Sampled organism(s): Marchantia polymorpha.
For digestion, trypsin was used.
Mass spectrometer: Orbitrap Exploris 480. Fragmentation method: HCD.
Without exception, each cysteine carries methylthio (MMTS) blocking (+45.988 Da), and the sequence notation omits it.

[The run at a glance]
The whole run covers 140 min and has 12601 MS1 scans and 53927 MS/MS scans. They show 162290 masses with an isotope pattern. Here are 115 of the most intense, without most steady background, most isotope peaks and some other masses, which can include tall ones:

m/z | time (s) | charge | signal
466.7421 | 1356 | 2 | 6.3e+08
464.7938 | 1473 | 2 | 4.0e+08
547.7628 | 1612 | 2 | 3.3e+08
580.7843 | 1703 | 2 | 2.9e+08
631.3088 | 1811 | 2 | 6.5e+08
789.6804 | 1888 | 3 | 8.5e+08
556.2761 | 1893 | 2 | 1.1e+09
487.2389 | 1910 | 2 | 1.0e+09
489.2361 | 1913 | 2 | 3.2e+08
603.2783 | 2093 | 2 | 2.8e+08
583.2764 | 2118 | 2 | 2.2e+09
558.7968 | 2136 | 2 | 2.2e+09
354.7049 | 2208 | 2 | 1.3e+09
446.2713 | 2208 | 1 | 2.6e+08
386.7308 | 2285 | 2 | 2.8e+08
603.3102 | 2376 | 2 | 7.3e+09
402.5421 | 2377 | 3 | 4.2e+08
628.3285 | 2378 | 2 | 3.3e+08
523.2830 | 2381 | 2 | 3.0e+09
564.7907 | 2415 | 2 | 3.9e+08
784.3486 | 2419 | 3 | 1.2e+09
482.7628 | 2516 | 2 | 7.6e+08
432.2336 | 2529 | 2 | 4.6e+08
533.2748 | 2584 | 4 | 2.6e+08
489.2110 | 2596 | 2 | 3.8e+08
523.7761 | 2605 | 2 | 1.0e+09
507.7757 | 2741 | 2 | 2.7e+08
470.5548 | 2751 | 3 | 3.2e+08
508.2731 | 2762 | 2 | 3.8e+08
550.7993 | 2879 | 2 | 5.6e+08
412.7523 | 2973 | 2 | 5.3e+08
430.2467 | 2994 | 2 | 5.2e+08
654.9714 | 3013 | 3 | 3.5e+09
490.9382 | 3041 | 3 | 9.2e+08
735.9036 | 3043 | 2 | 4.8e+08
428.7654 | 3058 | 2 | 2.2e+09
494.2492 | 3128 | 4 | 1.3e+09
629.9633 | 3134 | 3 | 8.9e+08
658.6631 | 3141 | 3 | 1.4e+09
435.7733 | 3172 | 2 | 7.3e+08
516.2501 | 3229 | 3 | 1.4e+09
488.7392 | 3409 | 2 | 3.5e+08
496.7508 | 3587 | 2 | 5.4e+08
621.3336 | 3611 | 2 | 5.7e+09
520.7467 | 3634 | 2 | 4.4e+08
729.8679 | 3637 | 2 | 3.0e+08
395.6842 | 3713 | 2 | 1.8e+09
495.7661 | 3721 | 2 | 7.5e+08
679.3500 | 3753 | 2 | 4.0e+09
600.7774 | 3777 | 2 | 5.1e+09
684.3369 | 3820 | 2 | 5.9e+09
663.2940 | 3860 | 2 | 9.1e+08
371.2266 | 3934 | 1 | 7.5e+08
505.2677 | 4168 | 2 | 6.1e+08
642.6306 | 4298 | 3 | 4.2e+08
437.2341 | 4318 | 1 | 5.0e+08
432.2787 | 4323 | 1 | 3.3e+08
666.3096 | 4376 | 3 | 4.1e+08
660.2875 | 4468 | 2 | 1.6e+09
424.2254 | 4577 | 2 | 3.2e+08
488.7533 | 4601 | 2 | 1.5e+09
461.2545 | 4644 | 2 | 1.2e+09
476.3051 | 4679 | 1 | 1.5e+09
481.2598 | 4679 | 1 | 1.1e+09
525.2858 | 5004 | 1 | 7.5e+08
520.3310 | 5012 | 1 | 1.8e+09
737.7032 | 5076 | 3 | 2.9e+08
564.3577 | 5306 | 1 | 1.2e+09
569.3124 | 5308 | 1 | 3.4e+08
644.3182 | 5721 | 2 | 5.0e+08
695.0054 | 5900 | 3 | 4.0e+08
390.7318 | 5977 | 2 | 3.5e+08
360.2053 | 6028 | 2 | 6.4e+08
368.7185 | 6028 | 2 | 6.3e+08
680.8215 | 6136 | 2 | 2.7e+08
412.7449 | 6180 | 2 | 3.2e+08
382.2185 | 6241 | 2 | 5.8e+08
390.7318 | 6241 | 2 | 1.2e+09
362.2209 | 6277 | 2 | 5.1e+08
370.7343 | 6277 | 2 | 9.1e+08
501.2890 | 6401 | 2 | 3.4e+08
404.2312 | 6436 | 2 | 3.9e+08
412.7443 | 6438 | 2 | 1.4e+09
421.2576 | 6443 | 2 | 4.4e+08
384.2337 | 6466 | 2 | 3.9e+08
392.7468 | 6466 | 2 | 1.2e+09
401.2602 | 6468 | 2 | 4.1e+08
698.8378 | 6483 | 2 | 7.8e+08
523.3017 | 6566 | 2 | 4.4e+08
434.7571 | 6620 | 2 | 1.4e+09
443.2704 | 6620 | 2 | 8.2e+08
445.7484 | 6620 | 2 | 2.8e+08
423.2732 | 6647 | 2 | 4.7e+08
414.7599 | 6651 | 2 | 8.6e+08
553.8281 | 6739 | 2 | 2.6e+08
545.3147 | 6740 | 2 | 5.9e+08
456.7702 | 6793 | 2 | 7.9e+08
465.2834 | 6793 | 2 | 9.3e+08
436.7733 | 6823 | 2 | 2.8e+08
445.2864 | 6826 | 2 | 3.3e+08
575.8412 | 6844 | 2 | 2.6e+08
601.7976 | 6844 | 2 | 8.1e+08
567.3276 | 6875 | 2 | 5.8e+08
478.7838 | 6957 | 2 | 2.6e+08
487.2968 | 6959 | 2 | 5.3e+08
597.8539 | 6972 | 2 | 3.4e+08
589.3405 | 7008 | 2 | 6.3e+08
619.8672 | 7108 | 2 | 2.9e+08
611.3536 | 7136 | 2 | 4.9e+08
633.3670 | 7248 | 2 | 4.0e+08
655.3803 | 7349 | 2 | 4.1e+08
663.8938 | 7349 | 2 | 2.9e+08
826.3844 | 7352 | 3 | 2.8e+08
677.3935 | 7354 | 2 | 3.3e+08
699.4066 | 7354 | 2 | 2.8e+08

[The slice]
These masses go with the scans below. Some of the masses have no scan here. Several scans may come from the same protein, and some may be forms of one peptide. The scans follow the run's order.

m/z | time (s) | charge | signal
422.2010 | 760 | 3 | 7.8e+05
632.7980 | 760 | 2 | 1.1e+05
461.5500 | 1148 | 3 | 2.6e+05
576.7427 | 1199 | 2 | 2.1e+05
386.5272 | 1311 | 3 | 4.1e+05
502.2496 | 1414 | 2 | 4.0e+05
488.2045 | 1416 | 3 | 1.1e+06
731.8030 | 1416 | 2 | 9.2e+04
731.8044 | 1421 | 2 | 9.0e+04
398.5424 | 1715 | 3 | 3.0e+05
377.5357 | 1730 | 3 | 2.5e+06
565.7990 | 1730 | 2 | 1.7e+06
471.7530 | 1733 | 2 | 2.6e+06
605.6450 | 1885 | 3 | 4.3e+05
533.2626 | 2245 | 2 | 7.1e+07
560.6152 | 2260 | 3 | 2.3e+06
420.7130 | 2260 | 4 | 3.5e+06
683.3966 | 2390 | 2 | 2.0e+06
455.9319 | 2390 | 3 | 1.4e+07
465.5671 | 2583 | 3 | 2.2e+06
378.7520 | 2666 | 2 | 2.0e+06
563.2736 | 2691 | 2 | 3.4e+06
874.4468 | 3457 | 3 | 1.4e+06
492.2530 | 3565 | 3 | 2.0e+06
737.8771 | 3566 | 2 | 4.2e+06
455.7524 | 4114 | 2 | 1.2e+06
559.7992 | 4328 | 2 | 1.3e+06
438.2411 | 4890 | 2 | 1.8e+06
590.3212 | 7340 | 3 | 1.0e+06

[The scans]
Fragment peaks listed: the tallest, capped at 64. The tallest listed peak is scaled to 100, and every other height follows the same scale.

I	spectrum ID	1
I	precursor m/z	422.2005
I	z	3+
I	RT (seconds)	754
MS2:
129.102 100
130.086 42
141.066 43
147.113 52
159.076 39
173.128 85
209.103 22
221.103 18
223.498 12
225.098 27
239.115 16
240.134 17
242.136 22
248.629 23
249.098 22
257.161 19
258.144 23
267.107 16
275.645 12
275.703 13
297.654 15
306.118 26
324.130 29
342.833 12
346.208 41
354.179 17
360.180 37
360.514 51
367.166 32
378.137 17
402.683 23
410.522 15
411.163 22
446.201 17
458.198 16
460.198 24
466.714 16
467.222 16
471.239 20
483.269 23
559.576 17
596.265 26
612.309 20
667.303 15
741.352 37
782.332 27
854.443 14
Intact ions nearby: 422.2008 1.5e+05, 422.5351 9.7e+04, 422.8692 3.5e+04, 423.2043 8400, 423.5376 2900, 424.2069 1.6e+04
Candidate peptides:
1. GEHSLEEHAQK, probability 99%
Protein: Tr-type G domain-containing protein (Mp_1g00820, A0AAF6AK27)
Annotated peaks: 147.113 -> y1, 346.208 -> y3, 483.269 -> y4, 242.136 -> y4^2+, 612.309 -> y5, 741.352 -> y6, 854.443 -> y7, 471.239 -> y8^2+, 360.180 -> y9^3+, 324.130 -> b3, 411.163 -> b4, 782.332 -> b7, 460.198 -> b8^2+, 129.102 -> y1-18, 130.086 -> y1-17, 257.161 -> y2-18, 258.144 -> y2-17, 297.654 -> y5-18^2+, 306.118 -> b3-18, 159.076 -> a2, 467.222 -> internal EHSL

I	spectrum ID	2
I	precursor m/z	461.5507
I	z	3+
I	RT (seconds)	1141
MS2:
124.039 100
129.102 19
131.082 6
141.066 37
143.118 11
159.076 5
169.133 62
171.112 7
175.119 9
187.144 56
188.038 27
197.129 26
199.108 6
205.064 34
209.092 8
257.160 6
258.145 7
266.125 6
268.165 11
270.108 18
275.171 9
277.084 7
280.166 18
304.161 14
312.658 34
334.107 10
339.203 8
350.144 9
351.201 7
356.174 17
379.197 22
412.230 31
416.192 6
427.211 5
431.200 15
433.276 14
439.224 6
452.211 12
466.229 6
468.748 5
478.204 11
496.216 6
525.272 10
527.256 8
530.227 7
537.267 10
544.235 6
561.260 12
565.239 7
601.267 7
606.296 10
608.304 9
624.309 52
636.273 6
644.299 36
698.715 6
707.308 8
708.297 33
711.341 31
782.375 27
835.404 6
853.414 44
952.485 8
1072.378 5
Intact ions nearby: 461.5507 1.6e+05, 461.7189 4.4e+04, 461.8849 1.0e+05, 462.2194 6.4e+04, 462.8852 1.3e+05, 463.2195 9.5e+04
Candidate peptides:
1. GM[Oxidation]EPVAASPDHQK, probability 99%
Protein: MalT-like TPR region domain-containing protein (AXG93_4295s1260, A0A176WC15)
Annotated peaks: 275.171 -> y2, 412.230 -> y3, 527.256 -> y4, 624.309 -> y5, 312.658 -> y5^2+, 711.341 -> y6, 356.174 -> y6^2+, 782.375 -> y7, 853.414 -> y8, 427.211 -> y8^2+, 952.485 -> y9, 525.272 -> y10^2+, 205.064 -> b2, 334.107 -> b3, 530.227 -> b5, 601.267 -> b6, 129.102 -> y1-18, 257.160 -> y2-18, 258.145 -> y2-17, 606.296 -> y5-18, 835.404 -> y8-18, 141.066 -> b2-64, 270.108 -> b3-64, 466.229 -> b5-64, 537.267 -> b6-64, 608.304 -> b7-64, 268.165 -> internal PVA, 339.203 -> internal PVAA, 350.144 -> internal PDH, 478.204 -> internal PDHQ

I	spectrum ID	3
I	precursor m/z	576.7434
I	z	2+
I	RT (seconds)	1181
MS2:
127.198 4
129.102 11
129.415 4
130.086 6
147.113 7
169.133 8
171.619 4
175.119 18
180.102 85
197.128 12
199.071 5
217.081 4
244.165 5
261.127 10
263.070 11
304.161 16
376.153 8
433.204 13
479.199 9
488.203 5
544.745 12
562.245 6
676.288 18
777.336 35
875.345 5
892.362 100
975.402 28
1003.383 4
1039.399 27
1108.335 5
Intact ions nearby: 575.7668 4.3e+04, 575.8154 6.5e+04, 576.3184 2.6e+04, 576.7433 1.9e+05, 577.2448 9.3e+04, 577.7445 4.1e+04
Candidate peptides:
1. IM[Oxidation]DTNEEER, probability 99%
Protein: Tr-type G domain-containing protein (Mp_1g00820, A0AAF6AK27)
Annotated peaks: 175.119 -> y1, 304.161 -> y2, 433.204 -> y3, 562.245 -> y4, 676.288 -> y5, 777.336 -> y6, 892.362 -> y7, 1039.399 -> y8, 261.127 -> b2, 376.153 -> b3, 875.345 -> y7-17, 975.402 -> y8-64, 197.128 -> b2-64, 544.745 -> parent-64^2+, 199.071 -> internal DT-18, 217.081 -> internal DT, 263.070 -> internal M[Oxidation]D

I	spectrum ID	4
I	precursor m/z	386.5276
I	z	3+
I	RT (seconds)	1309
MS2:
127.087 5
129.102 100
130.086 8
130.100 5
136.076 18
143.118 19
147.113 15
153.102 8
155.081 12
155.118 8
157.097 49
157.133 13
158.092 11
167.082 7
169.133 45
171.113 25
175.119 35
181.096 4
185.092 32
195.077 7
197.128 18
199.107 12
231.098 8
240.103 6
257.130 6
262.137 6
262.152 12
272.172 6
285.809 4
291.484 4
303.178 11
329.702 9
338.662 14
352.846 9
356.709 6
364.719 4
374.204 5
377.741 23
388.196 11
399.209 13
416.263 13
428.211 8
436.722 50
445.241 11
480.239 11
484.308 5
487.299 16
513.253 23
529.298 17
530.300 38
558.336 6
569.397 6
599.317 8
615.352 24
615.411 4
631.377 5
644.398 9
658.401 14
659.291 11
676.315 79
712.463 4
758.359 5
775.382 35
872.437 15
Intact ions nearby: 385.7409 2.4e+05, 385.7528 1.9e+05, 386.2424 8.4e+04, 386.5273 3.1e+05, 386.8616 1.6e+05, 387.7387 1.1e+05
Candidate peptides:
1. TPSPVYNHSR, probability 99%
Protein: PUM-HD domain-containing protein (Mp_7g16700, A0AAF6C0G2)
Annotated peaks: 175.119 -> y1, 262.152 -> y2, 399.209 -> y3, 513.253 -> y4, 257.130 -> y4^2+, 676.315 -> y5, 338.662 -> y5^2+, 775.382 -> y6, 388.196 -> y6^2+, 872.437 -> y7, 436.722 -> y7^2+, 291.484 -> y7^3+, 480.239 -> y8^2+, 352.846 -> y9^3+, 199.107 -> b2, 158.092 -> y1-17, 659.291 -> y5-17, 758.359 -> y6-17, 428.211 -> y7-17^2+, 181.096 -> b2-18, 171.113 -> a2, 136.076 -> imm Y
Probably mixed in: KSSAAPGAALQR (3+, m/z 386.22): 303.178 -> y2, 374.204 -> b4, 416.263 -> y3, 445.241 -> b5, 487.299 -> y4, 558.336 -> y5, 599.317 -> b7

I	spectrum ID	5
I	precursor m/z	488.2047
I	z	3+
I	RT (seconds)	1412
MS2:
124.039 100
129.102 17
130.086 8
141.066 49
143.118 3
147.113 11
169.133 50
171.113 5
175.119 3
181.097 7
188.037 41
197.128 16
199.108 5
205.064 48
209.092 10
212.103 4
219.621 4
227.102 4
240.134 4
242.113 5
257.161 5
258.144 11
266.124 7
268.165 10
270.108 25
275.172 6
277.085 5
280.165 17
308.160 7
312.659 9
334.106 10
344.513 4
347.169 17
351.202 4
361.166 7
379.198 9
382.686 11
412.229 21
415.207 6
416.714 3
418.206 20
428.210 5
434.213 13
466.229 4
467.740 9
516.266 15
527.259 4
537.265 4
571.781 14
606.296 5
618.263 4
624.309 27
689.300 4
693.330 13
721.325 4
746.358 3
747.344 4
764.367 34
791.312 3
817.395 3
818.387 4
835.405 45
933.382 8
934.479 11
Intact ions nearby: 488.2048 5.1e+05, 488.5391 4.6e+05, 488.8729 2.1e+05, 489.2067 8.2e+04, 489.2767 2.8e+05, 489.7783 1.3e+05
Relative to scan 2, this peptide measures about 79.96 Da heavier. The peaks in common include that scan's b2, b3, y2, y3, y4, y5 and y5^2+. Shifted by that mass: that scan's y6 to 791.312, y8 to 933.382.
Candidate peptides:
1. GM[Oxidation]EPVAAS[Phospho]PDHQK, probability 99%
Protein: MalT-like TPR region domain-containing protein (AXG93_4295s1260, A0A176WC15)
Annotated peaks: 147.113 -> y1, 275.172 -> y2, 412.229 -> y3, 527.259 -> y4, 624.309 -> y5, 312.659 -> y5^2+, 791.312 -> y6, 933.382 -> y8, 205.064 -> b2, 334.106 -> b3, 129.102 -> y1-18, 130.086 -> y1-17, 257.161 -> y2-18, 258.144 -> y2-17, 606.296 -> y5-18, 693.330 -> y6-98, 347.169 -> y6-98^2+, 764.367 -> y7-98, 382.686 -> y7-98^2+, 835.405 -> y8-98, 418.206 -> y8-98^2+, 934.479 -> y9-98, 467.740 -> y9-98^2+, 516.266 -> y10-98^2+, 141.066 -> b2-64, 270.108 -> b3-64, 466.229 -> b5-64, 537.265 -> b6-64, 143.118 -> internal VA-28, 169.133 -> internal PV-28, 171.113 -> internal VA, 197.128 -> internal PV, 199.108 -> internal EP-28, 209.092 -> internal EP-18, 227.102 -> internal EP, 266.124 -> internal HQ, 268.165 -> internal PVA, 277.085 -> internal M[Oxidation]E

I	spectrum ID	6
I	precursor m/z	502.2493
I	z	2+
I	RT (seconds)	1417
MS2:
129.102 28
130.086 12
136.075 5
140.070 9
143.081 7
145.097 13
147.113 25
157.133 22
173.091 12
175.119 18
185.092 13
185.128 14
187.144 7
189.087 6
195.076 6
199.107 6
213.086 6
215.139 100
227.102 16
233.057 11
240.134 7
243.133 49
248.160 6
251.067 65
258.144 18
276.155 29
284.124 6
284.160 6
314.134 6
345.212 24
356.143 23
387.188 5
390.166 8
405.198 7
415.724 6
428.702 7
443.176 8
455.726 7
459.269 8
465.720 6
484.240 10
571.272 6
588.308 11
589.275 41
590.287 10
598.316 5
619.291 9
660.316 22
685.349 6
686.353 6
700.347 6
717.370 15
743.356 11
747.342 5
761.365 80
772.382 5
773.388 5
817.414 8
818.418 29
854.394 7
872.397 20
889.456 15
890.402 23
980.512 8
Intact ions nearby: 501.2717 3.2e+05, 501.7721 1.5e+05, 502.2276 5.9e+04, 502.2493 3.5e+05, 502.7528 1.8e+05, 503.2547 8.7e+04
Candidate peptides:
1. LETASPEEK, probability 99%
Protein: PUM-HD domain-containing protein (Mp_7g16700, A0AAF6C0G2)
Annotated peaks: 147.113 -> y1, 276.155 -> y2, 405.198 -> y3, 589.275 -> y5, 660.316 -> y6, 761.365 -> y7, 890.402 -> y8, 243.133 -> b2, 129.102 -> y1-18, 130.086 -> y1-17, 258.144 -> y2-18, 387.188 -> y3-18, 571.272 -> y5-18, 743.356 -> y7-18, 872.397 -> y8-18, 484.240 -> b5-18, 215.139 -> a2, 145.097 -> internal TA-28, 173.091 -> internal TA, 185.092 -> internal SP, 199.107 -> internal PE-28, 227.102 -> internal PE, 314.134 -> internal SPE, 356.143 -> internal PEE, 443.176 -> internal SPEE

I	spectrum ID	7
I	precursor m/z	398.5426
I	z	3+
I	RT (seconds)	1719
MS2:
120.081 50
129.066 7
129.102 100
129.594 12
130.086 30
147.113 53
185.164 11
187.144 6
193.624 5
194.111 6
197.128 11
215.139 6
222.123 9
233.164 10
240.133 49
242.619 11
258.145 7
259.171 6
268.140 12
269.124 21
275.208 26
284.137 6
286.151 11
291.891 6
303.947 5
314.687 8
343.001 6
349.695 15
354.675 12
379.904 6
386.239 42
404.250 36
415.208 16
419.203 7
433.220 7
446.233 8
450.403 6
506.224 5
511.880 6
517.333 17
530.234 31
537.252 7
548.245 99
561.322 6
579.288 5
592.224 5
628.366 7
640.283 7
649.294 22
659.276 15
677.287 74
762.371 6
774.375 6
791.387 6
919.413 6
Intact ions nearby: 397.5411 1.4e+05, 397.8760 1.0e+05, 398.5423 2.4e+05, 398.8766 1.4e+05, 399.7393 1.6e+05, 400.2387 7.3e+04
Candidate peptides:
1. ERFDEIEKK, probability 99%
Protein: Tr-type G domain-containing protein (Mp_1g00820, A0AAF6AK27)
Annotated peaks: 147.113 -> y1, 275.208 -> y2, 404.250 -> y3, 517.333 -> y4, 259.171 -> y4^2+, 286.151 -> b2, 433.220 -> b3, 548.245 -> b4, 677.287 -> b5, 919.413 -> b7, 129.102 -> y1-18, 130.086 -> y1-17, 129.594 -> y2-17^2+, 386.239 -> y3-18, 193.624 -> y3-18^2+, 628.366 -> y5-18, 314.687 -> y5-18^2+, 268.140 -> b2-18, 269.124 -> b2-17, 415.208 -> b3-18, 530.234 -> b4-18, 659.276 -> b5-18, 649.294 -> a5, 240.133 -> internal EK-18, 258.145 -> internal EK, 419.203 -> internal RFD, 120.081 -> imm F

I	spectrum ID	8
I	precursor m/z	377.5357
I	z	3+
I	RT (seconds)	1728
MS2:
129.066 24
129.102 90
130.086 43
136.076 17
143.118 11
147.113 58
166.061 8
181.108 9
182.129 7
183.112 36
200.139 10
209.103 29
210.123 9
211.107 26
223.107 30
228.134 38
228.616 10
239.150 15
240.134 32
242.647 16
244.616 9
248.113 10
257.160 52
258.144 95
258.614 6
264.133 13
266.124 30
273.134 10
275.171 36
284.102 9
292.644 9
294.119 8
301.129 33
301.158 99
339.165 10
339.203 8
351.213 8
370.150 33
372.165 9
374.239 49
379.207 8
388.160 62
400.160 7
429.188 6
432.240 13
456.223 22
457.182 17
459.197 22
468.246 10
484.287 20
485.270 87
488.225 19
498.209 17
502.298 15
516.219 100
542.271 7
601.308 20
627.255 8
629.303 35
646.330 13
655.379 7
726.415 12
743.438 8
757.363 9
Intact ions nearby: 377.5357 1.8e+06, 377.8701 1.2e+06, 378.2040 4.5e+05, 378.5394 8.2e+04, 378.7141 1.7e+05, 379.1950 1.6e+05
Candidate peptides:
1. SYHAGLQVQK, probability 99%
Protein: MalT-like TPR region domain-containing protein (AXG93_4295s1260, A0A176WC15)
Annotated peaks: 147.113 -> y1, 275.171 -> y2, 374.239 -> y3, 502.298 -> y4, 743.438 -> y7, 388.160 -> b3, 459.197 -> b4, 516.219 -> b5, 258.614 -> b5^2+, 629.303 -> b6, 757.363 -> b7, 129.102 -> y1-18, 130.086 -> y1-17, 257.160 -> y2-18, 258.144 -> y2-17, 484.287 -> y4-18, 485.270 -> y4-17, 655.379 -> y6-17, 726.415 -> y7-17, 432.240 -> y8-17^2+, 370.150 -> b3-18, 498.209 -> b5-18, 223.107 -> a2, 488.225 -> a5, 601.308 -> a6, 129.066 -> internal AG, 181.108 -> internal HA-28, 200.139 -> internal QV-28, 209.103 -> internal HA, 228.134 -> internal QV, 266.124 -> internal HAG, 273.134 -> internal YH-28, 301.129 -> internal YH, 372.165 -> internal YHA, 379.207 -> internal HAGL, 429.188 -> internal YHAG, 136.076 -> imm Y

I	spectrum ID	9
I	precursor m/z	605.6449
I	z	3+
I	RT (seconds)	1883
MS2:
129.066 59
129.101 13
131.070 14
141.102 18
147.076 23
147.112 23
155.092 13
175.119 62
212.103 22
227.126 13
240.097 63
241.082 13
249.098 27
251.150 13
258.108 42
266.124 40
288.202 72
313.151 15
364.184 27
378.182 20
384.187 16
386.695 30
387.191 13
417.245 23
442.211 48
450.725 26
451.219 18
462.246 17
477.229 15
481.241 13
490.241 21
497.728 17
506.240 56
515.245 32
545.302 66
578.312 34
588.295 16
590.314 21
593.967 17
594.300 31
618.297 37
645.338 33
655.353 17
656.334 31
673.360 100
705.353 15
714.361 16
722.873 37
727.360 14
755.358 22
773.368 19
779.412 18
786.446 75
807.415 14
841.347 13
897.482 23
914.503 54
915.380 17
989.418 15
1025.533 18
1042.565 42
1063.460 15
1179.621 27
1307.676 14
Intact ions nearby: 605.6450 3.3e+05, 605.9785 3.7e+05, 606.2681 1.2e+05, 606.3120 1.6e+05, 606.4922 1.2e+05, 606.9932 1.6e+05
Candidate peptides:
1. EQLHQHQQLQQEIR, probability 99%
Protein: PUM-HD domain-containing protein (Mp_7g16700, A0AAF6C0G2)
Annotated peaks: 175.119 -> y1, 288.202 -> y2, 417.245 -> y3, 545.302 -> y4, 673.360 -> y5, 786.446 -> y6, 914.503 -> y7, 1042.565 -> y8, 1179.621 -> y9, 590.314 -> y9^2+, 1307.676 -> y10, 722.873 -> y11^2+, 779.412 -> y12^2+, 258.108 -> b2, 773.368 -> b6, 387.191 -> b6^2+, 451.219 -> b7^2+, 515.245 -> b8^2+, 655.353 -> y5-18, 656.334 -> y5-17, 897.482 -> y7-17, 1025.533 -> y8-17, 645.338 -> y10-18^2+, 714.361 -> y11-17^2+, 240.097 -> b2-18, 241.082 -> b2-17, 490.241 -> b4-18, 618.297 -> b5-18, 755.358 -> b6-18, 378.182 -> b6-18^2+, 442.211 -> b7-18^2+, 506.240 -> b8-18^2+, 251.150 -> internal LH, 266.124 -> internal HQ

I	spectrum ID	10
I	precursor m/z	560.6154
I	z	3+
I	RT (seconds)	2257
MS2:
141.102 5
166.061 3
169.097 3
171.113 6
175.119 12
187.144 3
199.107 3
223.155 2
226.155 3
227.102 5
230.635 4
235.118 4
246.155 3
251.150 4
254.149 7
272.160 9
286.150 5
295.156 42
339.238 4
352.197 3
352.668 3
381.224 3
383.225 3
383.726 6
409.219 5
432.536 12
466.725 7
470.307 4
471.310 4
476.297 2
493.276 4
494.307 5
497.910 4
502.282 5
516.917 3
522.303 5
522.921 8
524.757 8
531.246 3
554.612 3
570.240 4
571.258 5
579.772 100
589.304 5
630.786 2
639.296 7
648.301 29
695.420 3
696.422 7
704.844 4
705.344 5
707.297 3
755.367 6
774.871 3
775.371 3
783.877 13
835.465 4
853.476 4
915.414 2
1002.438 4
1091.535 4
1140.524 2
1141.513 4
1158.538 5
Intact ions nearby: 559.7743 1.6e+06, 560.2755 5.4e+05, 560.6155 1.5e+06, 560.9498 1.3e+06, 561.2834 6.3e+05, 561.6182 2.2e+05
Candidate peptides:
1. LGTIHPEVEDERER, probability 99%
Protein: MalT-like TPR region domain-containing protein (AXG93_4295s1260, A0A176WC15)
Annotated peaks: 175.119 -> y1, 230.635 -> y3^2+, 589.304 -> y4, 295.156 -> y4^2+, 352.668 -> y5^2+, 466.725 -> y7^2+, 531.246 -> y8^2+, 1158.538 -> y9, 579.772 -> y9^2+, 648.301 -> y10^2+, 704.844 -> y11^2+, 755.367 -> y12^2+, 783.877 -> y13^2+, 522.921 -> y13^3+, 171.113 -> b2, 272.160 -> b3, 522.303 -> b5, 1091.535 -> b10, 286.150 -> y2-18, 915.414 -> y7-17, 1140.524 -> y9-18, 1141.513 -> y9-17, 571.258 -> y9-17^2+, 639.296 -> y10-18^2+, 774.871 -> y13-18^2+, 775.371 -> y13-17^2+, 254.149 -> b3-18, 494.307 -> a5, 554.612 -> parent-18^3+, 199.107 -> internal PE-28, 223.155 -> internal IH-28, 227.102 -> internal PE, 235.118 -> internal HP, 251.150 -> internal IH, 352.197 -> internal TIH, 409.219 -> internal GTIH, 570.240 -> internal PEVED, 705.344 -> y11^2+ isotope

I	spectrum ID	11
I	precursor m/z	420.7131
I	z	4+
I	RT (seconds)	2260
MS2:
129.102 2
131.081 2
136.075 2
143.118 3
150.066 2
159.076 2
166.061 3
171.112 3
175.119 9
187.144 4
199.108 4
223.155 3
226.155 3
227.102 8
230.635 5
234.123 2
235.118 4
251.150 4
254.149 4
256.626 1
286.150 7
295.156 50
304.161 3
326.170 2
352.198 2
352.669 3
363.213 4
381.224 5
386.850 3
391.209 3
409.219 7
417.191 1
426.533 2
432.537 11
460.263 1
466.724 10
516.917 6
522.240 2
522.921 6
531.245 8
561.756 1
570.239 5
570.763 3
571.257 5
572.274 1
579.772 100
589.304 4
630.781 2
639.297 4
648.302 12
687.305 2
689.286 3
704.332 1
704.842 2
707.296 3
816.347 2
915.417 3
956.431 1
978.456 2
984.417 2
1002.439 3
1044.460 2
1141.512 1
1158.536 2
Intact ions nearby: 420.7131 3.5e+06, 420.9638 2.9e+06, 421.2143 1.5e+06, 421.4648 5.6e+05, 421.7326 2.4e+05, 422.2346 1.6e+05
The same neutral mass as scan 10, at another charge and at about the same time. Recurring here: scan 10's y5^2+, y7^2+, y8^2+, y9, y9^2+, y10^2+, y11^2+ and y13^3+.
Candidate peptides:
1. LGTIHPEVEDERER, probability 99%
Protein: MalT-like TPR region domain-containing protein (AXG93_4295s1260, A0A176WC15)
Annotated peaks: 175.119 -> y1, 304.161 -> y2, 460.263 -> y3, 230.635 -> y3^2+, 589.304 -> y4, 295.156 -> y4^2+, 704.332 -> y5, 352.669 -> y5^2+, 417.191 -> y6^2+, 466.724 -> y7^2+, 531.245 -> y8^2+, 1158.536 -> y9, 579.772 -> y9^2+, 386.850 -> y9^3+, 648.302 -> y10^2+, 432.537 -> y10^3+, 704.842 -> y11^2+, 522.921 -> y13^3+, 171.112 -> b2, 286.150 -> y2-18, 572.274 -> y4-17, 687.305 -> y5-17, 816.347 -> y6-17, 915.417 -> y7-17, 1044.460 -> y8-17, 522.240 -> y8-18^2+, 1141.512 -> y9-17, 570.763 -> y9-18^2+, 571.257 -> y9-17^2+, 639.297 -> y10-18^2+, 254.149 -> b3-18, 143.118 -> a2, 131.081 -> internal GT-28, 159.076 -> internal GT, 199.108 -> internal PE-28, 223.155 -> internal IH-28, 227.102 -> internal PE, 235.118 -> internal HP, 251.150 -> internal IH, 326.170 -> internal PEV, 352.198 -> internal TIH, 409.219 -> internal GTIH, 570.239 -> internal PEVED

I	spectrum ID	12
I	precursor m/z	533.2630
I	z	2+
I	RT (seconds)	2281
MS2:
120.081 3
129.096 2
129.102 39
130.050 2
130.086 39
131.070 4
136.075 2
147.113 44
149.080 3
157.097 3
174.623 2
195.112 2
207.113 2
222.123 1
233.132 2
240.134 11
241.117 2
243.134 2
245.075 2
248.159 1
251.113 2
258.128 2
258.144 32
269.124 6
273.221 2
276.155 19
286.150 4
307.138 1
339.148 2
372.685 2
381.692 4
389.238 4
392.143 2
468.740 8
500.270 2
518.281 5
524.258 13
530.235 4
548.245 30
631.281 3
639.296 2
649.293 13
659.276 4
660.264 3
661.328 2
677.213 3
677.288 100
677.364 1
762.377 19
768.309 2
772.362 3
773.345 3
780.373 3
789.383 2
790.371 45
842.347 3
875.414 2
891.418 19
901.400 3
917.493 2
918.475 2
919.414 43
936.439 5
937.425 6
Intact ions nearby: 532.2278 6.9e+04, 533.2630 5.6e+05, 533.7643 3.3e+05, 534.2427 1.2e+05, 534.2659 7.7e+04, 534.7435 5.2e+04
Against scan 7, the neutral mass is about 128.09 Da lighter. Recurring here: that scan's b2, b4, b5, b7 and y1. Shifted by that mass: that scan's y3 to 276.155 (y2 here), y4 to 389.238 (y3 here).
Candidate peptides:
1. ERFDEIEK, probability 99%
Protein: Tr-type G domain-containing protein (Mp_1g00820, A0AAF6AK27)
Annotated peaks: 147.113 -> y1, 276.155 -> y2, 389.238 -> y3, 518.281 -> y4, 780.373 -> y6, 468.740 -> y7^2+, 286.150 -> b2, 548.245 -> b4, 677.288 -> b5, 339.148 -> b5^2+, 790.371 -> b6, 919.414 -> b7, 129.102 -> y1-18, 130.086 -> y1-17, 258.144 -> y2-18, 500.270 -> y4-18, 269.124 -> b2-17, 530.235 -> b4-18, 659.276 -> b5-18, 660.264 -> b5-17, 772.362 -> b6-18, 773.345 -> b6-17, 901.400 -> b7-18, 649.293 -> a5, 762.377 -> a6, 891.418 -> a7, 524.258 -> parent-18^2+, 243.134 -> internal EI, 245.075 -> internal DE, 392.143 -> internal FDE, 120.081 -> imm F

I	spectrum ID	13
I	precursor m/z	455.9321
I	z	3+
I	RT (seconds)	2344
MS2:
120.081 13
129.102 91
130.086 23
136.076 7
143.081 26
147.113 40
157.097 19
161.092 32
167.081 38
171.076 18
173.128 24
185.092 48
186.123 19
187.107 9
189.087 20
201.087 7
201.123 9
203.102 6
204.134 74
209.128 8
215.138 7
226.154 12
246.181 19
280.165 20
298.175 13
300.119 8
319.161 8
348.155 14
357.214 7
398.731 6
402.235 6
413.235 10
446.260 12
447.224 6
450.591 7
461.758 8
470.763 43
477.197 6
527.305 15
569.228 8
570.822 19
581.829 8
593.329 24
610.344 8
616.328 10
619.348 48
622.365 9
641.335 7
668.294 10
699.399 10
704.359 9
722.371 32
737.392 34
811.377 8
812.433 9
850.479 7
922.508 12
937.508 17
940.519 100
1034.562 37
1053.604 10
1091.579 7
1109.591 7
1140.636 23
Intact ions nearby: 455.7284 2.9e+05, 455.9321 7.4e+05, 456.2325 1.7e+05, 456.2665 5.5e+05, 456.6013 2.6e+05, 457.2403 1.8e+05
Candidate peptides:
1. KPSLPARPSLDGK, probability 99%
Protein: MalT-like TPR region domain-containing protein (AXG93_4295s1260, A0A176WC15)
Annotated peaks: 147.113 -> y1, 204.134 -> y2, 319.161 -> y3, 616.328 -> y6, 940.519 -> y9, 470.763 -> y9^2+, 1053.604 -> y10, 527.305 -> y10^2+, 1140.636 -> y11, 570.822 -> y11^2+, 619.348 -> y12^2+, 226.154 -> b2, 157.097 -> b3^2+, 581.829 -> b11^2+, 610.344 -> b12^2+, 129.102 -> y1-18, 130.086 -> y1-17, 186.123 -> y2-18, 187.107 -> y2-17, 413.235 -> y8-18^2+, 922.508 -> y9-18, 461.758 -> y9-18^2+, 209.128 -> b2-17, 167.081 -> internal PS-18, 173.128 -> internal SL-28, 185.092 -> internal PS, 201.123 -> internal SL, 280.165 -> internal PSL-18, 298.175 -> internal PSL, 622.365 -> internal PSLPAR

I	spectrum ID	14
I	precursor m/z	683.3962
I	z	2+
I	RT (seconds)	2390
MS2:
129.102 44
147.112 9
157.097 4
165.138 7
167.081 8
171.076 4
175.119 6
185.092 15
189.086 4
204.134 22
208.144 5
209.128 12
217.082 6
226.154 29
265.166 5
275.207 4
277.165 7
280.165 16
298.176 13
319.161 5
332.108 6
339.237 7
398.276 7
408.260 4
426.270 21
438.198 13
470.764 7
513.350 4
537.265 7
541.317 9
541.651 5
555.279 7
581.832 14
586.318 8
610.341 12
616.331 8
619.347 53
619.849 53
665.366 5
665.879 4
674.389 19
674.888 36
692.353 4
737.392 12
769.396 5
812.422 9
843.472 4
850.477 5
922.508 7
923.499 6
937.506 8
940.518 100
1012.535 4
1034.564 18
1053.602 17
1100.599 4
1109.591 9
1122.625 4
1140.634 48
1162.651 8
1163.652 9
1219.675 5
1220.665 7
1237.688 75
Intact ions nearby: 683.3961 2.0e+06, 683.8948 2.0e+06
Same neutral mass as scan 13, in a different charge state. The peaks in common include that scan's y2, y3, y6, y9, y9^2+, y10, y11 and y12^2+.
Candidate peptides:
1. KPSLPARPSLDGK, probability 99%
Protein: MalT-like TPR region domain-containing protein (AXG93_4295s1260, A0A176WC15)
Annotated peaks: 147.112 -> y1, 204.134 -> y2, 319.161 -> y3, 616.331 -> y6, 843.472 -> y8, 940.518 -> y9, 470.764 -> y9^2+, 1053.602 -> y10, 1140.634 -> y11, 1237.688 -> y12, 619.347 -> y12^2+, 226.154 -> b2, 426.270 -> b4, 1162.651 -> b11, 581.832 -> b11^2+, 1219.675 -> b12, 610.341 -> b12^2+, 129.102 -> y1-18, 922.508 -> y9-18, 923.499 -> y9-17, 1122.625 -> y11-18, 1220.665 -> y12-17, 208.144 -> b2-18, 209.128 -> b2-17, 408.260 -> b4-18, 398.276 -> a4, 674.389 -> parent-18^2+, 674.888 -> parent-17^2+, 157.097 -> internal PS-28, 167.081 -> internal PS-18, 185.092 -> internal PS, 280.165 -> internal PSL-18, 298.176 -> internal PSL, 619.849 -> y12^2+ isotope, 1163.652 -> b11 isotope

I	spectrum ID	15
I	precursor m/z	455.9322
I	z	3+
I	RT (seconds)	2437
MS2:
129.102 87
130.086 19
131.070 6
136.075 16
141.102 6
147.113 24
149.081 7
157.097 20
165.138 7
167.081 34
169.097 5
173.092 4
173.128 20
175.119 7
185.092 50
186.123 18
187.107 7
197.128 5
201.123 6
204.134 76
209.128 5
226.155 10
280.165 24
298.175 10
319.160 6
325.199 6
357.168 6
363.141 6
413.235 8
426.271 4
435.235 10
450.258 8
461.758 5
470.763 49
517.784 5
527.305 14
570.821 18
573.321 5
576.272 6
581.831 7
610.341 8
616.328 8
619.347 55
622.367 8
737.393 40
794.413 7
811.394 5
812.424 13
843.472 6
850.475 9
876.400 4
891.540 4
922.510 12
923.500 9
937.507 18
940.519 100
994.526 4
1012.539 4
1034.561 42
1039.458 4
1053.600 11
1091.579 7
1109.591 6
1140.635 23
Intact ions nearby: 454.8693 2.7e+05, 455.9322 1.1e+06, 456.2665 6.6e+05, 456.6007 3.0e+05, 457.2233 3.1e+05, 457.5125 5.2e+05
Same precursor as scan 13, but 2 min later. Shared peaks include scan 13's y6, y9, y9^2+, y10, y10^2+, y11, y11^2+ and y12^2+.
Candidate peptides:
1. KPSLPARPSLDGK, probability 99%
Protein: MalT-like TPR region domain-containing protein (AXG93_4295s1260, A0A176WC15)
Annotated peaks: 147.113 -> y1, 204.134 -> y2, 319.160 -> y3, 616.328 -> y6, 843.472 -> y8, 940.519 -> y9, 470.763 -> y9^2+, 1053.600 -> y10, 527.305 -> y10^2+, 1140.635 -> y11, 570.821 -> y11^2+, 619.347 -> y12^2+, 226.155 -> b2, 157.097 -> b3^2+, 426.271 -> b4, 581.831 -> b11^2+, 610.341 -> b12^2+, 129.102 -> y1-18, 130.086 -> y1-17, 186.123 -> y2-18, 187.107 -> y2-17, 413.235 -> y8-18^2+, 922.510 -> y9-18, 923.500 -> y9-17, 461.758 -> y9-18^2+, 209.128 -> b2-17, 573.321 -> b11-17^2+, 450.258 -> parent-17^3+, 141.102 -> internal PA-28, 167.081 -> internal PS-18, 169.097 -> internal PA, 173.128 -> internal SL-28, 185.092 -> internal PS, 201.123 -> internal SL, 280.165 -> internal PSL-18, 298.175 -> internal PSL, 325.199 -> internal PAR, 622.367 -> internal PSLPAR

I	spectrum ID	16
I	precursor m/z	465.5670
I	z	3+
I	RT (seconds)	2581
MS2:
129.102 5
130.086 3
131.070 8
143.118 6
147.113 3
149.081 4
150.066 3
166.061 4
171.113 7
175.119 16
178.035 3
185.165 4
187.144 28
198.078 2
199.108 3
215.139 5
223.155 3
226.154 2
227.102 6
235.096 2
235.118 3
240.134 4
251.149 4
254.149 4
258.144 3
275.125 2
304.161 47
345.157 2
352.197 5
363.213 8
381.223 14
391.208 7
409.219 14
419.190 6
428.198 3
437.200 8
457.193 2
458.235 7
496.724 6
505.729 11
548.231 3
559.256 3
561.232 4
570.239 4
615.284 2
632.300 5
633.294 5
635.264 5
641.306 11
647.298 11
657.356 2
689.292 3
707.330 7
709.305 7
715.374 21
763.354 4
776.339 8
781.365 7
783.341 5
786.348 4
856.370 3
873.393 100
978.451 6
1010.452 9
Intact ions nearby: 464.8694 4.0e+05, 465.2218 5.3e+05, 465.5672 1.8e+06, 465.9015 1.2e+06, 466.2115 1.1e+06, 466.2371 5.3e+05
Against scan 11, this peptide measures about 285.14 Da lighter. Shared peaks include scan 11's b2, y1 and y2. Shifted by that mass, divided by the ion's charge: scan 11's y5 to 419.190 (y3 here), y9 to 873.393 (y7 here), y9^2+ to 437.200 (y7^2+ here), y10^2+ to 505.729 (y8^2+ here).
Candidate peptides:
1. LGTIHPEVEDER, probability 99%
Protein: MalT-like TPR region domain-containing protein (AXG93_4295s1260, A0A176WC15)
Annotated peaks: 175.119 -> y1, 304.161 -> y2, 419.190 -> y3, 548.231 -> y4, 647.298 -> y5, 776.339 -> y6, 873.393 -> y7, 437.200 -> y7^2+, 1010.452 -> y8, 505.729 -> y8^2+, 641.306 -> y11^2+, 171.113 -> b2, 856.370 -> y7-17, 428.198 -> y7-18^2+, 496.724 -> y8-18^2+, 632.300 -> y11-18^2+, 254.149 -> b3-18, 143.118 -> a2, 187.144 -> internal TI-28, 199.108 -> internal PE-28, 215.139 -> internal TI, 223.155 -> internal IH-28, 227.102 -> internal PE, 235.118 -> internal HP, 251.149 -> internal IH, 352.197 -> internal TIH, 409.219 -> internal GTIH, 570.239 -> internal PEVED

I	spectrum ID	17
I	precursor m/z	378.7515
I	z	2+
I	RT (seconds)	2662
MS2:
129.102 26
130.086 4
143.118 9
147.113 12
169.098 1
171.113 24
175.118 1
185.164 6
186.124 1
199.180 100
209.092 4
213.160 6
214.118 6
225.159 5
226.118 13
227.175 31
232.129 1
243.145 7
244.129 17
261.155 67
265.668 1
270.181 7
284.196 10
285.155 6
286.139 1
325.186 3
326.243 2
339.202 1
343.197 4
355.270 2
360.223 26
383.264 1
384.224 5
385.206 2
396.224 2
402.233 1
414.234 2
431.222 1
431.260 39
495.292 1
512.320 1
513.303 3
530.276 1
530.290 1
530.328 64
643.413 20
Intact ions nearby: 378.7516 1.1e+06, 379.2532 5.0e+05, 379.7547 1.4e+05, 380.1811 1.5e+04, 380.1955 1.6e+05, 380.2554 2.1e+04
Candidate peptides:
1. LLVAVNK, probability 80%
2. LIVAVNK, probability 15%
Protein: Tr-type G domain-containing protein (Mp_1g00820, A0AAF6AK27)
Annotated peaks for the leading candidate: 147.113 -> y1, 261.155 -> y2, 360.223 -> y3, 431.260 -> y4, 530.328 -> y5, 265.668 -> y5^2+, 643.413 -> y6, 227.175 -> b2, 326.243 -> b3, 129.102 -> y1-18, 130.086 -> y1-17, 243.145 -> y2-18, 244.129 -> y2-17, 343.197 -> y3-17, 414.234 -> y4-17, 513.303 -> y5-17, 199.180 -> a2, 143.118 -> internal VA-28, 171.113 -> internal VA, 185.164 -> internal LV-28, 186.124 -> internal VN-28, 213.160 -> internal LV, 214.118 -> internal VN, 270.181 -> internal VAV, 284.196 -> internal LVA, 285.155 -> internal AVN, 383.264 -> internal LVAV, 384.224 -> internal VAVN

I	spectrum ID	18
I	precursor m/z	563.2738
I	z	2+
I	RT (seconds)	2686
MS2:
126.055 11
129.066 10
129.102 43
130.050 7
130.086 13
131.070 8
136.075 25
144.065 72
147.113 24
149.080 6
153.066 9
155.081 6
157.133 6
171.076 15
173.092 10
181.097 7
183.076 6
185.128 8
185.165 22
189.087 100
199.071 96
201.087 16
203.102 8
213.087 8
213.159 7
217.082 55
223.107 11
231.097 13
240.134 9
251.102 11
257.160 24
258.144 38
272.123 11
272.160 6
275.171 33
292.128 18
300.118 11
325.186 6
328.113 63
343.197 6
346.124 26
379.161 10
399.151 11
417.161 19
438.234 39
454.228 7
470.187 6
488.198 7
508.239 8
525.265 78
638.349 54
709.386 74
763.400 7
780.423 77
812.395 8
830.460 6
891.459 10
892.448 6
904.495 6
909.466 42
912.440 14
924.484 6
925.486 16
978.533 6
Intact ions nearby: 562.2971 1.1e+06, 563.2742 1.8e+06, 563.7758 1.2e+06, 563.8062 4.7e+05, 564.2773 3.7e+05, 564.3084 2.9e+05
Candidate peptides:
1. DTEAALSYQK, probability 99%
Protein: MalT-like TPR region domain-containing protein (AXG93_4295s1260, A0A176WC15)
Annotated peaks: 147.113 -> y1, 275.171 -> y2, 438.234 -> y3, 525.265 -> y4, 638.349 -> y5, 709.386 -> y6, 780.423 -> y7, 909.466 -> y8, 217.082 -> b2, 346.124 -> b3, 417.161 -> b4, 488.198 -> b5, 129.102 -> y1-18, 130.086 -> y1-17, 257.160 -> y2-18, 258.144 -> y2-17, 508.239 -> y4-17, 763.400 -> y7-17, 891.459 -> y8-18, 199.071 -> b2-18, 328.113 -> b3-18, 399.151 -> b4-18, 470.187 -> b5-18, 189.087 -> a2, 157.133 -> internal AL-28, 173.092 -> internal EA-28, 183.076 -> internal EA-18, 185.128 -> internal AL, 201.087 -> internal EA, 203.102 -> internal TE-28, 213.087 -> internal TE-18, 223.107 -> internal SY-28, 231.097 -> internal TE, 251.102 -> internal SY, 272.123 -> internal EAA, 272.160 -> internal ALS, 292.128 -> internal YQ, 343.197 -> internal AALS, 379.161 -> internal SYQ, 136.075 -> imm Y

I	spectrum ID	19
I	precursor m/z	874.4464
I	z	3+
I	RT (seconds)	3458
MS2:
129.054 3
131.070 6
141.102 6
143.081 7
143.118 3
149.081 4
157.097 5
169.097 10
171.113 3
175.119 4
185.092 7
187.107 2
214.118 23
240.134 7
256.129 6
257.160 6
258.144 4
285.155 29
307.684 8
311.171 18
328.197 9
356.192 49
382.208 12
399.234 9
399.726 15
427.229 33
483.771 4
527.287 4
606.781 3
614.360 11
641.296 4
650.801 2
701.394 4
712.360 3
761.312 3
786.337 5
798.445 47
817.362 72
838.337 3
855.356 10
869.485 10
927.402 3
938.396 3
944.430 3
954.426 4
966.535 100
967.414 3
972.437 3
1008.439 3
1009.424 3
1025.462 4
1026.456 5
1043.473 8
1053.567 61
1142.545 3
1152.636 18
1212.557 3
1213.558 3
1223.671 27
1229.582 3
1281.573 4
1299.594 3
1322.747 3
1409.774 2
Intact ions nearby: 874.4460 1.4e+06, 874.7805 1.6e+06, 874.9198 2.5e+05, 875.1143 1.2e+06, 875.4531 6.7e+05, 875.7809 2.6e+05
Candidate peptides:
1. AAAAAAPTSASNNNSVAVSPAPSPAATVR, probability 99%
Protein: MalT-like TPR region domain-containing protein (AXG93_4295s1260, A0A176WC15)
Annotated peaks: 175.119 -> y1, 614.360 -> y6, 307.684 -> y6^2+, 701.394 -> y7, 798.445 -> y8, 399.726 -> y8^2+, 869.485 -> y9, 966.535 -> y10, 483.771 -> y10^2+, 1053.567 -> y11, 527.287 -> y11^2+, 1152.636 -> y12, 1223.671 -> y13, 1322.747 -> y14, 1409.774 -> y15, 143.081 -> b2, 214.118 -> b3, 285.155 -> b4, 356.192 -> b5, 427.229 -> b6, 712.360 -> b9, 1212.557 -> b14, 1299.594 -> b15, 257.160 -> y2-17, 1281.573 -> b15-18, 328.197 -> a5, 399.234 -> a6, 141.102 -> internal AP-28, 143.118 -> internal VA-28, 157.097 -> internal SP-28, 169.097 -> internal AP, 171.113 -> internal VA, 185.092 -> internal SP, 187.107 -> internal SV, 240.134 -> internal AAP, 256.129 -> internal SPA, 258.144 -> internal SVA, 311.171 -> internal AAAP, 1213.558 -> b14 isotope

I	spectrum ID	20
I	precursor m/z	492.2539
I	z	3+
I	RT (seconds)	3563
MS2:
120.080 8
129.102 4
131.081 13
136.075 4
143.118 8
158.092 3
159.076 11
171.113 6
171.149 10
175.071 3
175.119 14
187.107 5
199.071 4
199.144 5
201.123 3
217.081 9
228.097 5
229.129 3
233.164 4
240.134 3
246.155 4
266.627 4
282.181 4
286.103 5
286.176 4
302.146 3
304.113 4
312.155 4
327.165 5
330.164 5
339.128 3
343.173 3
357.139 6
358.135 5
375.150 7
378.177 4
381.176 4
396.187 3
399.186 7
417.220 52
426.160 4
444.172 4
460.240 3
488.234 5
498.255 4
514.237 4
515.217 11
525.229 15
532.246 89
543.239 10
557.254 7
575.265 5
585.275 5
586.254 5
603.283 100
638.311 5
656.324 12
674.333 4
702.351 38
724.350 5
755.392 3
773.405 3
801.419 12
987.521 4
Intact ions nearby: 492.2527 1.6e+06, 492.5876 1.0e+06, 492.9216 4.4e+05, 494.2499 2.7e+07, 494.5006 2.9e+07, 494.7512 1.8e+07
Candidate peptides:
1. ASSEISVVVAN[Deamidated]GNAR, probability 99%
Protein: MalT-like TPR region domain-containing protein (AXG93_4295s1260, A0A176WC15)
Annotated peaks: 175.119 -> y1, 246.155 -> y2, 417.220 -> y4, 532.246 -> y5, 266.627 -> y5^2+, 603.283 -> y6, 302.146 -> y6^2+, 702.351 -> y7, 801.419 -> y8, 987.521 -> y10, 159.076 -> b2, 375.150 -> b4, 488.234 -> b5, 575.265 -> b6, 674.333 -> b7, 773.405 -> b8, 158.092 -> y1-17, 229.129 -> y2-17, 343.173 -> y3-17, 515.217 -> y5-17, 586.254 -> y6-17, 228.097 -> b3-18, 357.139 -> b4-18, 557.254 -> b6-18, 656.324 -> b7-18, 755.392 -> b8-18, 131.081 -> a2, 460.240 -> a5, 143.118 -> internal VA-28, 171.113 -> internal VA, 171.149 -> internal VV-28, 175.071 -> internal SS, 187.107 -> internal SV, 199.071 -> internal SE-18, 199.144 -> internal VV, 201.123 -> internal IS, 217.081 -> internal SE, 286.103 -> internal SSE-18, 286.176 -> internal SVV, 304.113 -> internal SSE, 312.155 -> internal SEI-18, 330.164 -> internal SEI, 358.135 -> internal AN[Deamidated]GN

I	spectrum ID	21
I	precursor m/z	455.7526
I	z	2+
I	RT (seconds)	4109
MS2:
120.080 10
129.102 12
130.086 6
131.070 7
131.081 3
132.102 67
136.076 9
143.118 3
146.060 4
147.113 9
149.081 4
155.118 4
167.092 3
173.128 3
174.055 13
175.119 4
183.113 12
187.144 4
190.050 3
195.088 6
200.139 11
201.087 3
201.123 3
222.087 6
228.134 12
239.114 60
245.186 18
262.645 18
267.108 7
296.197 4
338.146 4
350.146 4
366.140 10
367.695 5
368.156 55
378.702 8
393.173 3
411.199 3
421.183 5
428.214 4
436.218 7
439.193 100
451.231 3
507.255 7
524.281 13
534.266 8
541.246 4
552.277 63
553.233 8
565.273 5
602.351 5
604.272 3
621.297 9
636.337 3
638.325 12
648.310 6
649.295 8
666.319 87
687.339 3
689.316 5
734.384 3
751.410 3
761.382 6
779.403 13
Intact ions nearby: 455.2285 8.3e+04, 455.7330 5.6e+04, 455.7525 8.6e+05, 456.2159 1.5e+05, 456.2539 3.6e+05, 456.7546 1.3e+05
Candidate peptides:
1. THEAINLL, probability 99%
Protein: MalT-like TPR region domain-containing protein (AXG93_4295s1260, A0A176WC15)
Annotated peaks: 132.102 -> y1, 245.186 -> y2, 239.114 -> b2, 368.156 -> b3, 439.193 -> b4, 552.277 -> b5, 666.319 -> b6, 779.403 -> b7, 350.146 -> b3-18, 421.183 -> b4-18, 534.266 -> b5-18, 648.310 -> b6-18, 649.295 -> b6-17, 411.199 -> a4, 524.281 -> a5, 638.325 -> a6, 751.410 -> a7, 200.139 -> internal IN-28, 201.087 -> internal EA, 228.134 -> internal IN, 267.108 -> internal HE, 338.146 -> internal HEA, 428.214 -> internal EAIN, 451.231 -> internal HEAI

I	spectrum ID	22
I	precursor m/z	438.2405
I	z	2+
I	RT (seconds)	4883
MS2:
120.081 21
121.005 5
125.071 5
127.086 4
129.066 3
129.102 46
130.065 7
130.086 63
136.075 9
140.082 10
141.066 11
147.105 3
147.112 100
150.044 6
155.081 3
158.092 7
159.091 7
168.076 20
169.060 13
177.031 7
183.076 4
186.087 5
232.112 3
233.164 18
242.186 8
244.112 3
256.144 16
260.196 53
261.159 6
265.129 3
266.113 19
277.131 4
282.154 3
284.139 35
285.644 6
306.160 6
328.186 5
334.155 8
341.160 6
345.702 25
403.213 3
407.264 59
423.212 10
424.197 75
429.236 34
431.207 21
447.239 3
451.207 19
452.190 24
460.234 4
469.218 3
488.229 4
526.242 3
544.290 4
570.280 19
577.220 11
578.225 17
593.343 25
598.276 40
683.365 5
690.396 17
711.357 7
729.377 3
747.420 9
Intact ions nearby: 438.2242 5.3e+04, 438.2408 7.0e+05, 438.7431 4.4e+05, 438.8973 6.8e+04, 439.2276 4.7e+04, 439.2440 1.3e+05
Candidate peptides:
1. QGPWFLK, probability 99%
Protein: MalT-like TPR region domain-containing protein (AXG93_4295s1260, A0A176WC15)
Annotated peaks: 147.112 -> y1, 260.196 -> y2, 407.264 -> y3, 593.343 -> y4, 690.396 -> y5, 345.702 -> y5^2+, 747.420 -> y6, 186.087 -> b2, 469.218 -> b4, 729.377 -> b6, 129.102 -> y1-18, 130.086 -> y1-17, 242.186 -> y2-18, 168.076 -> b2-18, 169.060 -> b2-17, 265.129 -> b3-18, 266.113 -> b3-17, 451.207 -> b4-18, 452.190 -> b4-17, 598.276 -> b5-18, 711.357 -> b6-18, 158.092 -> a2, 429.236 -> parent-18^2+, 127.086 -> internal GP-28, 155.081 -> internal GP, 233.164 -> internal FL-28, 256.144 -> internal PW-28, 261.159 -> internal FL, 284.139 -> internal PW, 306.160 -> internal WF-28, 334.155 -> internal WF, 341.160 -> internal GPW, 431.207 -> internal PWF, 447.239 -> internal WFL, 488.229 -> internal GPWF, 544.290 -> internal PWFL, 120.081 -> imm F, 159.091 -> imm W

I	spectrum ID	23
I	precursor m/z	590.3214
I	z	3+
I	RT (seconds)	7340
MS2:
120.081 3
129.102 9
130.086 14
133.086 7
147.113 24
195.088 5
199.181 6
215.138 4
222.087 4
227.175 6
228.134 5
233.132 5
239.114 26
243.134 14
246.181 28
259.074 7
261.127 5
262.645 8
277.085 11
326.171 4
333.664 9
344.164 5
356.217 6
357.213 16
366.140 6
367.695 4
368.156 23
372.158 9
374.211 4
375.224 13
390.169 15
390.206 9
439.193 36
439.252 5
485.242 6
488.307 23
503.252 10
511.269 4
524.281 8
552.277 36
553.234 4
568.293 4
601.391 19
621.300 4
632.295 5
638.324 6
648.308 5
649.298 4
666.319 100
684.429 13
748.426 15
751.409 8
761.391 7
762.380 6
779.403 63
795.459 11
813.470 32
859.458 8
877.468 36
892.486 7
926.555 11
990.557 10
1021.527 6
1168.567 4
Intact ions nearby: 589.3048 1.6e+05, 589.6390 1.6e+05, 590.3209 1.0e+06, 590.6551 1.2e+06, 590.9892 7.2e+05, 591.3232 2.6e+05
Against scan 21, this peptide measures about 858.45 Da heavier. Recurring here: scan 21's b2, b3, b4, b5, b6 and b7. Moved by the same mass: that scan's y1 to 990.557 (y8 here).
Candidate peptides:
1. THEAINLLEM[Oxidation]ILEVK, probability 99%
Protein: MalT-like TPR region domain-containing protein (AXG93_4295s1260, A0A176WC15)
Annotated peaks: 147.113 -> y1, 246.181 -> y2, 375.224 -> y3, 488.307 -> y4, 601.391 -> y5, 748.426 -> y6, 877.468 -> y7, 990.557 -> y8, 239.114 -> b2, 368.156 -> b3, 439.193 -> b4, 552.277 -> b5, 666.319 -> b6, 333.664 -> b6^2+, 779.403 -> b7, 390.206 -> b7^2+, 892.486 -> b8, 1021.527 -> b9, 511.269 -> b9^2+, 1168.567 -> b10, 129.102 -> y1-18, 130.086 -> y1-17, 357.213 -> y3-18, 684.429 -> y6-64, 813.470 -> y7-64, 859.458 -> y7-18, 926.555 -> y8-64, 648.308 -> b6-18, 649.298 -> b6-17, 761.391 -> b7-18, 524.281 -> a5, 638.324 -> a6, 751.409 -> a7, 199.181 -> internal LL-28, 215.138 -> internal LE-28, 227.175 -> internal LL, 228.134 -> internal IN, 233.132 -> internal M[Oxidation]I-28, 243.134 -> internal LE, 259.074 -> internal EM[Oxidation]-18, 261.127 -> internal M[Oxidation]I, 277.085 -> internal EM[Oxidation], 356.217 -> internal LLE, 372.158 -> internal LEM[Oxidation]-18, 374.211 -> internal M[Oxidation]IL, 390.169 -> internal LEM[Oxidation], 503.252 -> internal LLEM[Oxidation]

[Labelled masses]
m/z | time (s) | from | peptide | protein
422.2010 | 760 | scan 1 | GEHSLEEHAQK | Tr-type G domain-containing protein (A0AAF6AK27)
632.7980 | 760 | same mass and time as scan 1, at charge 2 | GEHSLEEHAQK | Tr-type G domain-containing protein (A0AAF6AK27)
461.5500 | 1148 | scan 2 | GM[Oxidation]EPVAASPDHQK | MalT-like TPR region domain-containing protein (A0A176WC15)
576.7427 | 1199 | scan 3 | IM[Oxidation]DTNEEER | Tr-type G domain-containing protein (A0AAF6AK27)
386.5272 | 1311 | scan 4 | TPSPVYNHSR | PUM-HD domain-containing protein (A0AAF6C0G2)
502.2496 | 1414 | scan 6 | LETASPEEK | PUM-HD domain-containing protein (A0AAF6C0G2)
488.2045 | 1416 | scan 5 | GM[Oxidation]EPVAAS[Phospho]PDHQK | MalT-like TPR region domain-containing protein (A0A176WC15)
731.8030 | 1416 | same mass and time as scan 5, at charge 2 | GM[Oxidation]EPVAAS[Phospho]PDHQK | MalT-like TPR region domain-containing protein (A0A176WC15)
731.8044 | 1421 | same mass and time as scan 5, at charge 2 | GM[Oxidation]EPVAAS[Phospho]PDHQK | MalT-like TPR region domain-containing protein (A0A176WC15)
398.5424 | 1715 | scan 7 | ERFDEIEKK | Tr-type G domain-containing protein (A0AAF6AK27)
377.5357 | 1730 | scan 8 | SYHAGLQVQK | MalT-like TPR region domain-containing protein (A0A176WC15)
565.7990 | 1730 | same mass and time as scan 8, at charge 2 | SYHAGLQVQK | MalT-like TPR region domain-containing protein (A0A176WC15)
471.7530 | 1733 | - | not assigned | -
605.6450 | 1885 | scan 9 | EQLHQHQQLQQEIR | PUM-HD domain-containing protein (A0AAF6C0G2)
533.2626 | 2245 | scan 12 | ERFDEIEK | Tr-type G domain-containing protein (A0AAF6AK27)
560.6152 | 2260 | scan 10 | LGTIHPEVEDERER | MalT-like TPR region domain-containing protein (A0A176WC15)
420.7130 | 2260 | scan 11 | LGTIHPEVEDERER | MalT-like TPR region domain-containing protein (A0A176WC15)
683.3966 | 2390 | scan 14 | KPSLPARPSLDGK | MalT-like TPR region domain-containing protein (A0A176WC15)
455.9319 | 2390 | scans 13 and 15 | KPSLPARPSLDGK | MalT-like TPR region domain-containing protein (A0A176WC15)
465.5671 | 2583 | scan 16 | LGTIHPEVEDER | MalT-like TPR region domain-containing protein (A0A176WC15)
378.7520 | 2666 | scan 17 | LLVAVNK (I or L uncertain) | Tr-type G domain-containing protein (A0AAF6AK27)
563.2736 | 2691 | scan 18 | DTEAALSYQK | MalT-like TPR region domain-containing protein (A0A176WC15)
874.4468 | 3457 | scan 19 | AAAAAAPTSASNNNSVAVSPAPSPAATVR | MalT-like TPR region domain-containing protein (A0A176WC15)
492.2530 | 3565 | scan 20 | ASSEISVVVAN[Deamidated]GNAR | MalT-like TPR region domain-containing protein (A0A176WC15)
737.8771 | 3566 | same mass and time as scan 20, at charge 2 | ASSEISVVVAN[Deamidated]GNAR | MalT-like TPR region domain-containing protein (A0A176WC15)
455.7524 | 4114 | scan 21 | THEAINLL | MalT-like TPR region domain-containing protein (A0A176WC15)
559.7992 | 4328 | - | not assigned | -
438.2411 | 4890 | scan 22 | QGPWFLK | MalT-like TPR region domain-containing protein (A0A176WC15)
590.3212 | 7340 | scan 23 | THEAINLLEM[Oxidation]ILEVK | MalT-like TPR region domain-containing protein (A0A176WC15)

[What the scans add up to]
- Scans 1, 3, 7, 12 and 17: 5 peptides of Tr-type G domain-containing protein (Mp_1g00820, A0AAF6AK27). These scans cover residues 169-179, 245-253, 334-340 and 351-359 of its 624 residues.
- Scans 2, 5, 8, 10, 11, 13, 14, 15, 16, 18, 19, 20, 21, 22 and 23: 11 peptides of MalT-like TPR region domain-containing protein (AXG93_4295s1260, A0A176WC15). These scans cover residues 2-14, 32-46, 48-76, 94-106, 139-145, 249-258, 452-461, 565-579 and 583-596 of its 668 residues.
- Scans 4, 6 and 9: 3 peptides of PUM-HD domain-containing protein (Mp_7g16700, A0AAF6C0G2). These scans cover residues 255-264, 386-399 and 809-817 of its 1127 residues.